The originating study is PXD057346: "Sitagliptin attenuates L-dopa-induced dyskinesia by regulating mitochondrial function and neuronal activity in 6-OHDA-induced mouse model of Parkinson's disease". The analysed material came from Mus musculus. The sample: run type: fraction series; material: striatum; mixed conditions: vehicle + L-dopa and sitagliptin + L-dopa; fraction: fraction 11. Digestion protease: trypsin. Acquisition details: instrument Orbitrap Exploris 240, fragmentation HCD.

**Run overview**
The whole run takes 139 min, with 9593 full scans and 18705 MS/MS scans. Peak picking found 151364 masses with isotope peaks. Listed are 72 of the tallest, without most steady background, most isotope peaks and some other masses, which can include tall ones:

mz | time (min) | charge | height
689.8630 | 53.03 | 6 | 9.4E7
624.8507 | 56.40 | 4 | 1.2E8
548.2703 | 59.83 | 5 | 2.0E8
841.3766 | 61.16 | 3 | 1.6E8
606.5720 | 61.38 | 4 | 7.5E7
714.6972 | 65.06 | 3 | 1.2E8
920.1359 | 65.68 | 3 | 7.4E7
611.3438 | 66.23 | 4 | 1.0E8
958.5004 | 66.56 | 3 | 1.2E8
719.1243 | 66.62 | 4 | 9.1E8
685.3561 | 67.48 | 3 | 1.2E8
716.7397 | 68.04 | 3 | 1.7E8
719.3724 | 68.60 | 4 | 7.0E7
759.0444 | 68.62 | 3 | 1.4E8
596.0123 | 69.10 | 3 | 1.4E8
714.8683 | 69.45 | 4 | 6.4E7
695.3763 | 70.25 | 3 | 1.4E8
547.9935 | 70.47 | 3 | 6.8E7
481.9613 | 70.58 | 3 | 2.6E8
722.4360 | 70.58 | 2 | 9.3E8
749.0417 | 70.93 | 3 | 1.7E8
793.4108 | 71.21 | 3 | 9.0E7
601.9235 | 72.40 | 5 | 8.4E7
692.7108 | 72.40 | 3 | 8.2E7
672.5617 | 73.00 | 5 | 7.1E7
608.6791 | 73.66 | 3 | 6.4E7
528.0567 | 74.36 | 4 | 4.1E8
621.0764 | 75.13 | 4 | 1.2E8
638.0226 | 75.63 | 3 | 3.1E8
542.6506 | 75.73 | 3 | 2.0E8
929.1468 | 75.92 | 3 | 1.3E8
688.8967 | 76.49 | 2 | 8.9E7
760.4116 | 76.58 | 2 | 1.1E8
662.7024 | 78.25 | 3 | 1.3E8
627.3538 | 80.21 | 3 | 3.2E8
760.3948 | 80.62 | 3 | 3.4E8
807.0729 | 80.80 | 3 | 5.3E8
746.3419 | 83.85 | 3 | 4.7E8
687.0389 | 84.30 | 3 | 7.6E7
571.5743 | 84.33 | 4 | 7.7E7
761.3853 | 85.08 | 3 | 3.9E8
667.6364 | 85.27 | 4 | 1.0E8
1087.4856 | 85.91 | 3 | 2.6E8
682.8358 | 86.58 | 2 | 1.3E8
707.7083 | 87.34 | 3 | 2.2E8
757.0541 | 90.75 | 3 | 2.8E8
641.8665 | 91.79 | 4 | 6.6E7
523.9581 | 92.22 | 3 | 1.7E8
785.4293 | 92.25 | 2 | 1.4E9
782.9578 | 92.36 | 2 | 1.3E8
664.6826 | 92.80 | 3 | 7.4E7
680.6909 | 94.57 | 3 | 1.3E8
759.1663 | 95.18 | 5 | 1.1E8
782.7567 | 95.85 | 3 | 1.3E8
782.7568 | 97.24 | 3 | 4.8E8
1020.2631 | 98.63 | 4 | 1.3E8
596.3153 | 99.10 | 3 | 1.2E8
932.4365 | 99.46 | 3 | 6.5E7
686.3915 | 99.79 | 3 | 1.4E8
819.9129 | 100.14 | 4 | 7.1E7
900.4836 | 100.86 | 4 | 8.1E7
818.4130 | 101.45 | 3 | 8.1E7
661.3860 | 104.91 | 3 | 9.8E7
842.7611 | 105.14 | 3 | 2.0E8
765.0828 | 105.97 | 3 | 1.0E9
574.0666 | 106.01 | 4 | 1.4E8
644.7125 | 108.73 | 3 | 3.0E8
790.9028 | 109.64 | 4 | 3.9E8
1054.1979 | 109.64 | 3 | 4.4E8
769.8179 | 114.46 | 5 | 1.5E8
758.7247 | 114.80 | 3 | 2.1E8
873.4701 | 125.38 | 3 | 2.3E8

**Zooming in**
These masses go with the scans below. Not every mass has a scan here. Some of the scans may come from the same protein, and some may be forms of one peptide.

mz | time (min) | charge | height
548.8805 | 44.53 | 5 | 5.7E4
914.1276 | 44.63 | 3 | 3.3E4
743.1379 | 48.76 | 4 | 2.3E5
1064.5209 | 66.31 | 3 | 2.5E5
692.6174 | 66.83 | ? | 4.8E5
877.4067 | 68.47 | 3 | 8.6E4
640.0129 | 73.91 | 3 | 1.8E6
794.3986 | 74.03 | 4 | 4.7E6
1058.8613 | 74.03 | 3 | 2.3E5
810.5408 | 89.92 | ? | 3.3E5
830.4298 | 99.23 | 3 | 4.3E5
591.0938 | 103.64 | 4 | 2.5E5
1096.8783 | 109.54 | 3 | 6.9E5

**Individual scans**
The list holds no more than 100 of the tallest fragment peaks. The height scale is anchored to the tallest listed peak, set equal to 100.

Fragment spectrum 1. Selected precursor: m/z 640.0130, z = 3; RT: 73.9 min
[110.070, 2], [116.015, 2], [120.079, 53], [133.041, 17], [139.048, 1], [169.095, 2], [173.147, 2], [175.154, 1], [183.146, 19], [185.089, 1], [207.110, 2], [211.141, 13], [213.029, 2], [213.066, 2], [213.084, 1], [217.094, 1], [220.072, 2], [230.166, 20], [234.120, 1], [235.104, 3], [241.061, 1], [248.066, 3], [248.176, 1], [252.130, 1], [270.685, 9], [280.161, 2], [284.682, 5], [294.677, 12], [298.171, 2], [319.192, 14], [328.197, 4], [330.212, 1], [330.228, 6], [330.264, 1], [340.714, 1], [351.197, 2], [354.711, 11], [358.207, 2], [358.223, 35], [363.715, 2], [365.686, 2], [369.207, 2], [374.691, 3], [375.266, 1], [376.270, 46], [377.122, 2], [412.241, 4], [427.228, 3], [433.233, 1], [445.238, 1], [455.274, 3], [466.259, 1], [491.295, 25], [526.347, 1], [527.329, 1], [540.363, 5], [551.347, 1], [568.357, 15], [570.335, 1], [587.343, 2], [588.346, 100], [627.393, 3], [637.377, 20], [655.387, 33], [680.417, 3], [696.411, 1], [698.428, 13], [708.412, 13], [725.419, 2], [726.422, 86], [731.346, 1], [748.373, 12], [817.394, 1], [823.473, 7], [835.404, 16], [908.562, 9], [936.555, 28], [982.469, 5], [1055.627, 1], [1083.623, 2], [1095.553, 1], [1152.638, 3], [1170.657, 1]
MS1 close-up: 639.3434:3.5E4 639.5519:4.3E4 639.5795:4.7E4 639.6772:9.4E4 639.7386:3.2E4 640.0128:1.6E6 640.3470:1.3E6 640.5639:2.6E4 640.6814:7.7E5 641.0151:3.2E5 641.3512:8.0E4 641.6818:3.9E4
Proposed sequence: [TMT6plex]-QPISAPLFSC[Carbamidomethyl]PDK[TMT6plex], high
Explained peaks:
mz,ion
376.270,y1 +K[TMT6plex]
491.295,y2 +D
588.346,y3 +P
294.677,y3++
748.373,y4 +C[Carbamidomethyl]
374.691,y4++
835.404,y5 +S
982.469,y6 +F
1095.553,y7 +L
358.223,b1 +[TMT6plex]-Q
455.274,b2 +P
568.357,b3 +I
655.387,b4 +S
726.422,b5 +A
823.473,b6 +P
936.555,b7 +L
1083.623,b8 +F
1170.657,b9 +S
570.335,y3-H2O
731.346,y4-NH3
365.686,y4-H2O++
817.394,y5-H2O
637.377,b4-H2O
708.412,b5-H2O
1152.638,b9-H2O
330.228,a1
540.363,a3
627.393,a4
698.428,a5
908.562,a7
1055.627,a8
169.095,internal AP
183.146,internal PI-CO
185.089,internal PD-CO
207.110,internal FS-CO
211.141,internal PI
213.084,internal PD
217.094,internal FS-H2O
220.072,internal SC[Carbamidomethyl]-CO
235.104,internal FS
248.066,internal SC[Carbamidomethyl]
280.161,internal PIS-H2O
298.171,internal PIS
358.207,internal PLF
369.207,internal PISA
445.238,internal PLFS
466.259,internal PISAP
120.079,imm(F)
133.041,imm(C(cam))
230.166,whole tag

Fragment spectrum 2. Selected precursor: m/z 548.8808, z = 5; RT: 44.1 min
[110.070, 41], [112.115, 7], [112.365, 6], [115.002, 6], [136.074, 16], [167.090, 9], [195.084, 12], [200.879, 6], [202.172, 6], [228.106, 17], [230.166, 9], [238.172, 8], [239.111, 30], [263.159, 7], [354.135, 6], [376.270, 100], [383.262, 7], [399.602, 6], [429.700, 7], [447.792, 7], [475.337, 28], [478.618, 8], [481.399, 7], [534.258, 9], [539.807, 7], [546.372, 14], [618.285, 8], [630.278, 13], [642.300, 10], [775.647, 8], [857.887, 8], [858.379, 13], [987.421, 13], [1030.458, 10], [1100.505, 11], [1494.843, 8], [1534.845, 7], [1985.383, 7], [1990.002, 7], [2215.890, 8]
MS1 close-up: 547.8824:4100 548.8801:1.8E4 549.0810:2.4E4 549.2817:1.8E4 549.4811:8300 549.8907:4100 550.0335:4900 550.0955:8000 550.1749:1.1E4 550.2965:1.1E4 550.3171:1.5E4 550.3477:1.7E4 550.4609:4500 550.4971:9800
Proposed sequence: THDLYIQSHISENREEIEAVK[TMT6plex], fairly high
Explained peaks:
mz,ion
376.270,y1 +K[TMT6plex]
475.337,y2 +V
238.172,y2++
546.372,y3 +A
239.111,b2 +TH
354.135,b3 +D
630.278,b5 +LY
110.070,imm(H)
136.074,imm(Y)
230.166,whole tag

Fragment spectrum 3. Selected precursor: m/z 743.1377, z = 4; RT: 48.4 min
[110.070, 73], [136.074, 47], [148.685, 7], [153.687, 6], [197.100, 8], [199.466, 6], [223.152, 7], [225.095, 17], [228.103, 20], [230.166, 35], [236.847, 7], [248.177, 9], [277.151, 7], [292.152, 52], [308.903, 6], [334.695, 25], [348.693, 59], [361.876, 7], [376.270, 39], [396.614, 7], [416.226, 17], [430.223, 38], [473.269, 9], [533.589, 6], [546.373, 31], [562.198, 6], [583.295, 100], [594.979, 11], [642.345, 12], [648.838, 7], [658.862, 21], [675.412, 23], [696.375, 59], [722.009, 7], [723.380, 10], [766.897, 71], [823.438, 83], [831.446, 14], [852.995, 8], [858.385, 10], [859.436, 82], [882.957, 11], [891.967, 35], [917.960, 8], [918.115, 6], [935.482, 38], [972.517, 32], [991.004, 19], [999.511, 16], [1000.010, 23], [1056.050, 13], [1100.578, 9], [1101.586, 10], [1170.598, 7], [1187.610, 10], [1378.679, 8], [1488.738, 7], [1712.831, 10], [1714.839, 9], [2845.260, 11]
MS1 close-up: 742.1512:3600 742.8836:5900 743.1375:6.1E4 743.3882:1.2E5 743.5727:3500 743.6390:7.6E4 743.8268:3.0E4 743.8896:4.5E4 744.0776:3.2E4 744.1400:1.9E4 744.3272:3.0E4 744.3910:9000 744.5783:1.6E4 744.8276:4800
Relative to scan 2, this peptide measures about 229.15 Da heavier. Recurring here: scan 2's y1 and y3. Moved by the same mass: scan 2's b3 to 583.295, b5 to 859.436.
Proposed sequence: [TMT6plex]-THDLYIQSHISENREEIEAVK[TMT6plex], high
Explained peaks:
mz,ion
376.270,y1 +K[TMT6plex]
546.373,y3 +AV
675.412,y4 +E
658.862,y9++
723.380,y10++ +E
766.897,y11++ +S
823.438,y12++ +I
891.967,y13++ +H
594.979,y13+++
935.482,y14++ +S
999.511,y15++ +Q
1056.050,y16++ +I
583.295,b3 +[TMT6plex]-THD
292.152,b3++
696.375,b4 +L
348.693,b4++
859.436,b5 +Y
430.223,b5++
972.517,b6 +I
1100.578,b7 +Q
1187.610,b8 +S
882.957,y13-H2O++
991.004,y15-NH3++
831.446,a5
197.100,internal SH-CO
225.095,internal SH
277.151,internal LY
110.070,imm(H)
136.074,imm(Y)
230.166,whole tag
1000.010,y15++ isotope
1101.586,b7 isotope

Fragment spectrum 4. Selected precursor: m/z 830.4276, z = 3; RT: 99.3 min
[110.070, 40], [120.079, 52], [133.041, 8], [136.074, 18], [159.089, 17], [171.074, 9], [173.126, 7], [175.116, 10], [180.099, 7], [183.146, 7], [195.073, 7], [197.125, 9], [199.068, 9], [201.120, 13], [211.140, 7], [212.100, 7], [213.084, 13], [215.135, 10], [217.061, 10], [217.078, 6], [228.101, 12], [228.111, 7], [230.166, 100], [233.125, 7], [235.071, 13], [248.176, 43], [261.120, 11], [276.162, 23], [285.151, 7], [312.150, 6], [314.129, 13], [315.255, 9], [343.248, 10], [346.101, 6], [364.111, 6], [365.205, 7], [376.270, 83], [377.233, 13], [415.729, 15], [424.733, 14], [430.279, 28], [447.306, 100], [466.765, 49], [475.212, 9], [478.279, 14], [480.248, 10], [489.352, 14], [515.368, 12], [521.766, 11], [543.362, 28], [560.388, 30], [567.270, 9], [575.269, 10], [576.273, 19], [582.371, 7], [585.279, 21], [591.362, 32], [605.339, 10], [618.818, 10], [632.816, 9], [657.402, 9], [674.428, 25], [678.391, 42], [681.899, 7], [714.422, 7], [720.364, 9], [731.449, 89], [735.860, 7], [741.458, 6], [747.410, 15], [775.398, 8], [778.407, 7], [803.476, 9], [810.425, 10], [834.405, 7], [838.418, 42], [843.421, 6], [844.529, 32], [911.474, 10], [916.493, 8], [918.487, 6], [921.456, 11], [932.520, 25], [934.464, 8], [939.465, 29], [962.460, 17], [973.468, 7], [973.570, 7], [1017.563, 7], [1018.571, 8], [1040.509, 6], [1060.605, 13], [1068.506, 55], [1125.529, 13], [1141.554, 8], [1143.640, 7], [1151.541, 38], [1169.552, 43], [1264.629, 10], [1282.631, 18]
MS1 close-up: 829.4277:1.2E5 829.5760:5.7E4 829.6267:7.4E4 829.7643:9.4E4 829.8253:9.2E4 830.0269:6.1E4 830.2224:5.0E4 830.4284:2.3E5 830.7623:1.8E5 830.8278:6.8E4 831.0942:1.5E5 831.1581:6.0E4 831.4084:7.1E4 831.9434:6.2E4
Proposed sequence: [TMT6plex]-FTLSC[Carbamidomethyl]TETLM[Oxidation]SELGNIAK[TMT6plex], high
Explained peaks:
mz,ion
376.270,y1 +K[TMT6plex]
447.306,y2 +A
560.388,y3 +I
674.428,y4 +N
731.449,y5 +G
844.529,y6 +L
973.570,y7 +E
1060.605,y8 +S
377.233,b1 +[TMT6plex]-F
478.279,b2 +T
591.362,b3 +L
678.391,b4 +S
838.418,b5 +C[Carbamidomethyl]
939.465,b6 +T
1068.506,b7 +E
1169.552,b8 +T
1282.631,b9 +L
430.279,y2-NH3
543.362,y3-NH3
657.402,y4-NH3
714.422,y5-NH3
1143.640,y9-CH4SO
921.456,b6-H2O
1151.541,b8-H2O
1264.629,b9-H2O
810.425,a5
911.474,a6
1040.509,a7
1141.554,a8
173.126,internal LS-CO
197.125,internal TL-H2O
199.068,internal SE-H2O
201.120,internal LS
215.135,internal TL
217.061,internal M[Oxidation]S-H2O
217.078,internal SE
235.071,internal M[Oxidation]S
261.120,internal LM[Oxidation]
285.151,internal LGN
346.101,internal M[Oxidation]SE-H2O
364.111,internal M[Oxidation]SE
120.079,imm(F)
133.041,imm(C(cam))
230.166,whole tag

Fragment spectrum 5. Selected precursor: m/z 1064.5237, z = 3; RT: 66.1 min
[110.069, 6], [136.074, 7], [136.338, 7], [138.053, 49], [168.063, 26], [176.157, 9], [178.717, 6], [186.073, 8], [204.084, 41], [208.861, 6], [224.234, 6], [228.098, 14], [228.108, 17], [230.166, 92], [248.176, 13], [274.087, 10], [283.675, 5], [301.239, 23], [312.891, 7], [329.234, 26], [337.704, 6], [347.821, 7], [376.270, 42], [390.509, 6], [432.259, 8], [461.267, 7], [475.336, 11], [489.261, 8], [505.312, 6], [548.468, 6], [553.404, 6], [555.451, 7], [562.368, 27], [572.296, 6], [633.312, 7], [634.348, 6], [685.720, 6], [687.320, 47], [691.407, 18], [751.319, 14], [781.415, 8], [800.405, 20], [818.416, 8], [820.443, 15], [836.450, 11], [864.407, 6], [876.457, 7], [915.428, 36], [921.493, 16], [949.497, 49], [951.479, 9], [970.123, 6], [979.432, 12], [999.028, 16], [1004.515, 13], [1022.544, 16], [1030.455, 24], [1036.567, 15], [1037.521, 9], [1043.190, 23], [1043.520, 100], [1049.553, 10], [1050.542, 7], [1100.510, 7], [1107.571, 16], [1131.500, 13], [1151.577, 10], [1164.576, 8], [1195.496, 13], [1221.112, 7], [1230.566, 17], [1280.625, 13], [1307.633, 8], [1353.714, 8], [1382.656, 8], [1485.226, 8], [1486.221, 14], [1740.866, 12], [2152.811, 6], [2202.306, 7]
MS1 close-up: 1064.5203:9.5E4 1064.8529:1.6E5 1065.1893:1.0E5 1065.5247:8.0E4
Proposed sequence: [TMT6plex]-VC[Carbamidomethyl]M[Oxidation]DLN[Deamidated]DTVPEYK[TMT6plex]ETTEESVK[TMT6plex], high
Explained peaks:
mz,ion
376.270,y1 +K[TMT6plex]
475.336,y2 +V
562.368,y3 +S
691.407,y4 +E
820.443,y5 +E
921.493,y6 +T
1022.544,y7 +T
1151.577,y8 +E
836.450,y10++ +YK[TMT6plex]
949.497,y12++ +PE
999.028,y13++ +V
1049.553,y14++ +T
1164.576,y16++ +N[Deamidated]D
1221.112,y17++ +L
329.234,b1 +[TMT6plex]-V
489.261,b2 +C[Carbamidomethyl]
751.319,b4 +M[Oxidation]D
864.407,b5 +L
979.432,b6 +N[Deamidated]
1195.496,b8 +DT
572.296,b3-CH4SO
687.320,b4-CH4SO
800.405,b5-CH4SO
915.428,b6-CH4SO
1030.455,b7-CH4SO
1131.500,b8-CH4SO
1230.566,b9-CH4SO
301.239,a1
461.267,a2
1043.190,prec-CH4SO+++
876.457,internal PEYK[TMT6plex]E
136.074,imm(Y)
230.166,whole tag

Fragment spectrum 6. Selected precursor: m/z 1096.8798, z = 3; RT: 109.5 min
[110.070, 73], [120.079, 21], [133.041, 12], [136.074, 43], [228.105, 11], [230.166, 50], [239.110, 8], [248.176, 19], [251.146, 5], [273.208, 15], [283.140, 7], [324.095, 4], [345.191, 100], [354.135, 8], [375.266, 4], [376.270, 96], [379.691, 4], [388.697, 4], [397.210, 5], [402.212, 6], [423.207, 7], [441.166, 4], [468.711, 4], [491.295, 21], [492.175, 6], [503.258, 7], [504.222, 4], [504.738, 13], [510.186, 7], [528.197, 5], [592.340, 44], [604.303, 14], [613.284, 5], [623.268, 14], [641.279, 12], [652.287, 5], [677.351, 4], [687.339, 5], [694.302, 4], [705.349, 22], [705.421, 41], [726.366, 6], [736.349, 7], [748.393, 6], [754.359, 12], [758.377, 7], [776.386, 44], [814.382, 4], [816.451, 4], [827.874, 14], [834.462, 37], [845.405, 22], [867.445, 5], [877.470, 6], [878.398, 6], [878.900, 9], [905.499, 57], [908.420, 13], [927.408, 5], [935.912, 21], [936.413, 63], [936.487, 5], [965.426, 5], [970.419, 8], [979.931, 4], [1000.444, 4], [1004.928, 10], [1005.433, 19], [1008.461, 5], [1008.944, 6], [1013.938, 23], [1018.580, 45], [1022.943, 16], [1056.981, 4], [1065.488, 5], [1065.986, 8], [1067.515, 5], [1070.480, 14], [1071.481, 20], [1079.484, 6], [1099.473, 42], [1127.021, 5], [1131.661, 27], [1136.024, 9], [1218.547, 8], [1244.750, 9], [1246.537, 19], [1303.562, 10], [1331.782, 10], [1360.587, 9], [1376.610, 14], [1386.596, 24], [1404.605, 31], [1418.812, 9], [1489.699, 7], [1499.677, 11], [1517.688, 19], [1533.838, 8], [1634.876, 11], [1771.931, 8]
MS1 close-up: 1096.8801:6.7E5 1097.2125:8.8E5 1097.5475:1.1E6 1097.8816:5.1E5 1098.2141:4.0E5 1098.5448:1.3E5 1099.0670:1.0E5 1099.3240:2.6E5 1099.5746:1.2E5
Proposed sequence: [TMT6plex]-N[Deamidated]GTTTAC[Carbamidomethyl]YFGTIHTDSSLILAEITDK[TMT6plex], high
Explained peaks:
mz,ion
376.270,y1 +K[TMT6plex]
491.295,y2 +D
592.340,y3 +T
705.421,y4 +I
834.462,y5 +E
905.499,y6 +A
1018.580,y7 +L
1131.661,y8 +I
1244.750,y9 +L
1331.782,y10 +S
1418.812,y11 +S
1533.838,y12 +D
1634.876,y13 +T
1771.931,y14 +H
345.191,b1 +[TMT6plex]-N[Deamidated]
402.212,b2 +G
503.258,b3 +T
604.303,b4 +T
705.349,b5 +T
776.386,b6 +A
936.413,b7 +C[Carbamidomethyl]
1099.473,b8 +Y
1246.537,b9 +F
1303.562,b10 +G
1404.605,b11 +T
1517.688,b12 +I
827.874,b13++ +H
878.398,b14++ +T
935.912,b15++ +D
1022.943,b17++ +SS
1079.484,b18++ +L
1136.024,b19++ +I
816.451,y5-H2O
877.470,y14-H2O++
687.339,b5-H2O
758.377,b6-H2O
1386.596,b11-H2O
1499.677,b12-H2O
970.419,b16-H2O++
1013.938,b17-H2O++
1070.480,b18-H2O++
1127.021,b19-H2O++
677.351,a5
748.393,a6
908.420,a7
1071.481,a8
1218.547,a9
1376.610,a11
1489.699,a12
239.110,internal HT
251.146,internal IH
324.095,internal C[Carbamidomethyl]Y
354.135,internal HTD
441.166,internal HTDS
110.070,imm(H)
120.079,imm(F)
133.041,imm(C(cam))
136.074,imm(Y)
230.166,whole tag
878.900,b14++ isotope

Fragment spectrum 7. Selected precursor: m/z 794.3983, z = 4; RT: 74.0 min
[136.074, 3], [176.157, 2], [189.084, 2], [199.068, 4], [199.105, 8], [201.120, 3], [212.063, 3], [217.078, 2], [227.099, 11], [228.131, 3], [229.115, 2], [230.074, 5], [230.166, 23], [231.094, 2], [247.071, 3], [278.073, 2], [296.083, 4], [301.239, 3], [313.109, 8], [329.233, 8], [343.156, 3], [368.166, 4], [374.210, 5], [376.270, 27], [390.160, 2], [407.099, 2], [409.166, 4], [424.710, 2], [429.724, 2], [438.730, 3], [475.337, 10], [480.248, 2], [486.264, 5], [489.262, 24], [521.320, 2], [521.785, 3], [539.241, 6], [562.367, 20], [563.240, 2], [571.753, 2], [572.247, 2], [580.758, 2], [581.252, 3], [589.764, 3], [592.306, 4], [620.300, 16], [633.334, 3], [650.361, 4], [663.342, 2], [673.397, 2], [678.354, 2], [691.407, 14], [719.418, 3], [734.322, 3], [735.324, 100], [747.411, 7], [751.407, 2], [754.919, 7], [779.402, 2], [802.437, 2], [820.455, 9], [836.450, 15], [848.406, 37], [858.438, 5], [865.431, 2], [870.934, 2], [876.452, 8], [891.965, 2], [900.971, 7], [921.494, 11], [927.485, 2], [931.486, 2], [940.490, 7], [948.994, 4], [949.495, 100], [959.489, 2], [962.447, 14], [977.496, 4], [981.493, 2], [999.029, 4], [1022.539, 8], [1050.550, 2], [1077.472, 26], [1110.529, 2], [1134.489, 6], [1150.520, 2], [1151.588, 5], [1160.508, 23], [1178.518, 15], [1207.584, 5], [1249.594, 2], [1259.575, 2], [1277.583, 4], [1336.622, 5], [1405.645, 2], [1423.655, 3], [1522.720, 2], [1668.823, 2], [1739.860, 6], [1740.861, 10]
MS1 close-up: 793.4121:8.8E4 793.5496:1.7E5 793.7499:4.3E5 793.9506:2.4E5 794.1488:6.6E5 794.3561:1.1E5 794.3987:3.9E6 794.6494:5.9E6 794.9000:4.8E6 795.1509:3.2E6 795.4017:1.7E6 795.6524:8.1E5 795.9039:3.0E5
Relative to scan 5, the neutral mass is about 16.99 Da lighter. Recurring here: that scan's y4, y5, y6, y7, y8, y10++, y12++ and y13++. Moved by the same mass: scan 5's b6 to 962.447, b8 to 1178.518.
Proposed sequence: [TMT6plex]-VC[Carbamidomethyl]MDLNDTVPEYK[TMT6plex]ETTEESVK[TMT6plex], high
Explained peaks:
mz,ion
376.270,y1 +K[TMT6plex]
475.337,y2 +V
562.367,y3 +S
691.407,y4 +E
820.455,y5 +E
921.494,y6 +T
1022.539,y7 +T
1151.588,y8 +E
754.919,y9++ +K[TMT6plex]
836.450,y10++ +Y
900.971,y11++ +E
949.495,y12++ +P
633.334,y12+++
999.029,y13++ +V
329.233,b1 +[TMT6plex]-V
489.262,b2 +C[Carbamidomethyl]
620.300,b3 +M
735.324,b4 +D
848.406,b5 +L
962.447,b6 +N
1077.472,b7 +D
1178.518,b8 +T
1277.583,b9 +V
673.397,y4-H2O
802.437,y5-H2O
891.965,y11-H2O++
940.490,y12-H2O++
1160.508,b8-H2O
1259.575,b9-H2O
301.239,a1
592.306,a3
1150.520,a8
1249.594,a9
189.084,internal DT-CO
199.068,internal DT-H2O
199.105,internal PE-CO
201.120,internal TV
217.078,internal DT
227.099,internal PE
228.131,internal LN
229.115,internal DL
230.074,internal ND
231.094,internal ET
247.071,internal MD
343.156,internal DLN
390.160,internal PEY
407.099,internal C[Carbamidomethyl]MD
521.320,internal YK[TMT6plex]
650.361,internal EYK[TMT6plex]
747.411,internal PEYK[TMT6plex]
751.407,internal YK[TMT6plex]ET
779.402,internal EYK[TMT6plex]E
876.452,internal PEYK[TMT6plex]E
977.496,internal PEYK[TMT6plex]ET
136.074,imm(Y)
230.166,whole tag

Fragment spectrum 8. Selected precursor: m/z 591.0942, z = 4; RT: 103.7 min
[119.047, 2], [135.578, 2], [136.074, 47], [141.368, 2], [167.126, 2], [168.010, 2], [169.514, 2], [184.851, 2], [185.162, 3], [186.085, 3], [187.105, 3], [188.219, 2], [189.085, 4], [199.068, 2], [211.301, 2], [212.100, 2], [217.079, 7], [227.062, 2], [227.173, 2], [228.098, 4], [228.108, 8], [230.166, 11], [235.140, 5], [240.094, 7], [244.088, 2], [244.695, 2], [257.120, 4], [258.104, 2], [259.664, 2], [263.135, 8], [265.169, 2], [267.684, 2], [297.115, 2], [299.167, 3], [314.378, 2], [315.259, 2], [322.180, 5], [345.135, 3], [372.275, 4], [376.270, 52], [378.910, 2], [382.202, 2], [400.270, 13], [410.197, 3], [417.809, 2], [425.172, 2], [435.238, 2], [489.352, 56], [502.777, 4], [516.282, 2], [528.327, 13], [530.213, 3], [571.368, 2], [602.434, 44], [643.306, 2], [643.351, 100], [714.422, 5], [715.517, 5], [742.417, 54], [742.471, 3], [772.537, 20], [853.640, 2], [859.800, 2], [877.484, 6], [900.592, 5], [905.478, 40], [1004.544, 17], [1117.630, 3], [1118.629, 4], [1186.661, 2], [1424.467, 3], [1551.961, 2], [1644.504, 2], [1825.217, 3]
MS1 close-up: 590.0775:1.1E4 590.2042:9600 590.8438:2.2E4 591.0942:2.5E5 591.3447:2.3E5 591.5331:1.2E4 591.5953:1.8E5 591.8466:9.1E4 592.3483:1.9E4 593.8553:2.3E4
Proposed sequence: [TMT6plex]-GIQDVYVLSEQQGLLLK[TMT6plex], high
Explained peaks:
mz,ion
376.270,y1 +K[TMT6plex]
489.352,y2 +L
602.434,y3 +L
715.517,y4 +L
772.537,y5 +G
900.592,y6 +Q
400.270,b2 +[TMT6plex]-GI
528.327,b3 +Q
643.351,b4 +D
742.417,b5 +V
905.478,b6 +Y
1004.544,b7 +V
1117.630,b8 +L
372.275,a2
714.422,a5
877.484,a6
186.085,internal QG
189.085,internal SE-CO
199.068,internal SE-H2O
217.079,internal SE
227.173,internal LL
235.140,internal VY-CO
240.094,internal EQ-H2O
244.088,internal QD
257.120,internal QQ
258.104,internal EQ
263.135,internal VY
299.167,internal QGL
345.135,internal SEQ
136.074,imm(Y)
230.166,whole tag
1118.629,b8 isotope

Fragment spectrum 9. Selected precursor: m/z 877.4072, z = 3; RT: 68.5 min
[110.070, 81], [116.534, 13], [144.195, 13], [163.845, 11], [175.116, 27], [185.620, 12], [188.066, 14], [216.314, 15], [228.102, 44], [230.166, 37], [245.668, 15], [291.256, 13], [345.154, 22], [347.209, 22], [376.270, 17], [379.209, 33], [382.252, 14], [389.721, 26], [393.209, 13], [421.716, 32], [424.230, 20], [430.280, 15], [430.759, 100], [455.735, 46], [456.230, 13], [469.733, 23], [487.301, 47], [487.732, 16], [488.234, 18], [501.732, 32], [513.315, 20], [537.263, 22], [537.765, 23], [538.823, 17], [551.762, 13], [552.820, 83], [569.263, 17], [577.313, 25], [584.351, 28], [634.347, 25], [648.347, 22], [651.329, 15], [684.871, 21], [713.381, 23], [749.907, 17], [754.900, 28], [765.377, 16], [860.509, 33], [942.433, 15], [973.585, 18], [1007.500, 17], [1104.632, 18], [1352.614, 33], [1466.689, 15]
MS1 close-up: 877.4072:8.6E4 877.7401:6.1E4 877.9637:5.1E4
Proposed sequence: [TMT6plex]-TVM[Oxidation]AHGC[Carbamidomethyl]YLSEEELNIFSER, high
Explained peaks:
mz,ion
175.116,y1 +R
765.377,y6
1007.500,y8 +EL
1352.614,y11 +SEE
430.280,b2 +[TMT6plex]-TV
577.313,b3 +M[Oxidation]
648.347,b4 +A
393.209,b5++ +H
421.716,b6++ +G
501.732,b7++ +C[Carbamidomethyl]
513.315,b3-CH4SO
584.351,b4-CH4SO
110.070,imm(H)
230.166,whole tag

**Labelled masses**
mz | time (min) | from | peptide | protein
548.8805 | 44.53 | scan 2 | THDLYIQSHISENREEIEAVK[TMT6plex] | Gda
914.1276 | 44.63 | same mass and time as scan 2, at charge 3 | THDLYIQSHISENREEIEAVK[TMT6plex] | Gda
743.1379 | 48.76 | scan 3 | [TMT6plex]-THDLYIQSHISENREEIEAVK[TMT6plex] | Gda
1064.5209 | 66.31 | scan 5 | [TMT6plex]-VC[Carbamidomethyl]M[Oxidation]DLN[Deamidated]DTVPEYK[TMT6plex]ETTEESVK[TMT6plex] | Gda
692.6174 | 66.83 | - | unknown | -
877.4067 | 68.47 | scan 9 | [TMT6plex]-TVM[Oxidation]AHGC[Carbamidomethyl]YLSEEELNIFSER | Gda
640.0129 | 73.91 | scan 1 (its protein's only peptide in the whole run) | [TMT6plex]-QPISAPLFSC[Carbamidomethyl]PDK[TMT6plex] | Glcci1 (rests on one peptide)
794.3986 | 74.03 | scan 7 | [TMT6plex]-VC[Carbamidomethyl]MDLNDTVPEYK[TMT6plex]ETTEESVK[TMT6plex] | Gda
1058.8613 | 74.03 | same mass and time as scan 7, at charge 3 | [TMT6plex]-VC[Carbamidomethyl]MDLNDTVPEYK[TMT6plex]ETTEESVK[TMT6plex] | Gda
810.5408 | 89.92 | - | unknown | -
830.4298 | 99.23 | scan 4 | [TMT6plex]-FTLSC[Carbamidomethyl]TETLM[Oxidation]SELGNIAK[TMT6plex] | Gda
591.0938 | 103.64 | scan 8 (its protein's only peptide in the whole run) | [TMT6plex]-GIQDVYVLSEQQGLLLK[TMT6plex] | Mvp (rests on one peptide)
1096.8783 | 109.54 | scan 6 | [TMT6plex]-N[Deamidated]GTTTAC[Carbamidomethyl]YFGTIHTDSSLILAEITDK[TMT6plex] | Gda

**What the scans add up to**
- Scans 2, 3, 4, 5, 6, 7 and 9: 5 peptides of Guanine deaminase (Gda, Q9R111). These scans cover residues 134-159, 169-189, 214-252 and 275-294 of its 454 residues.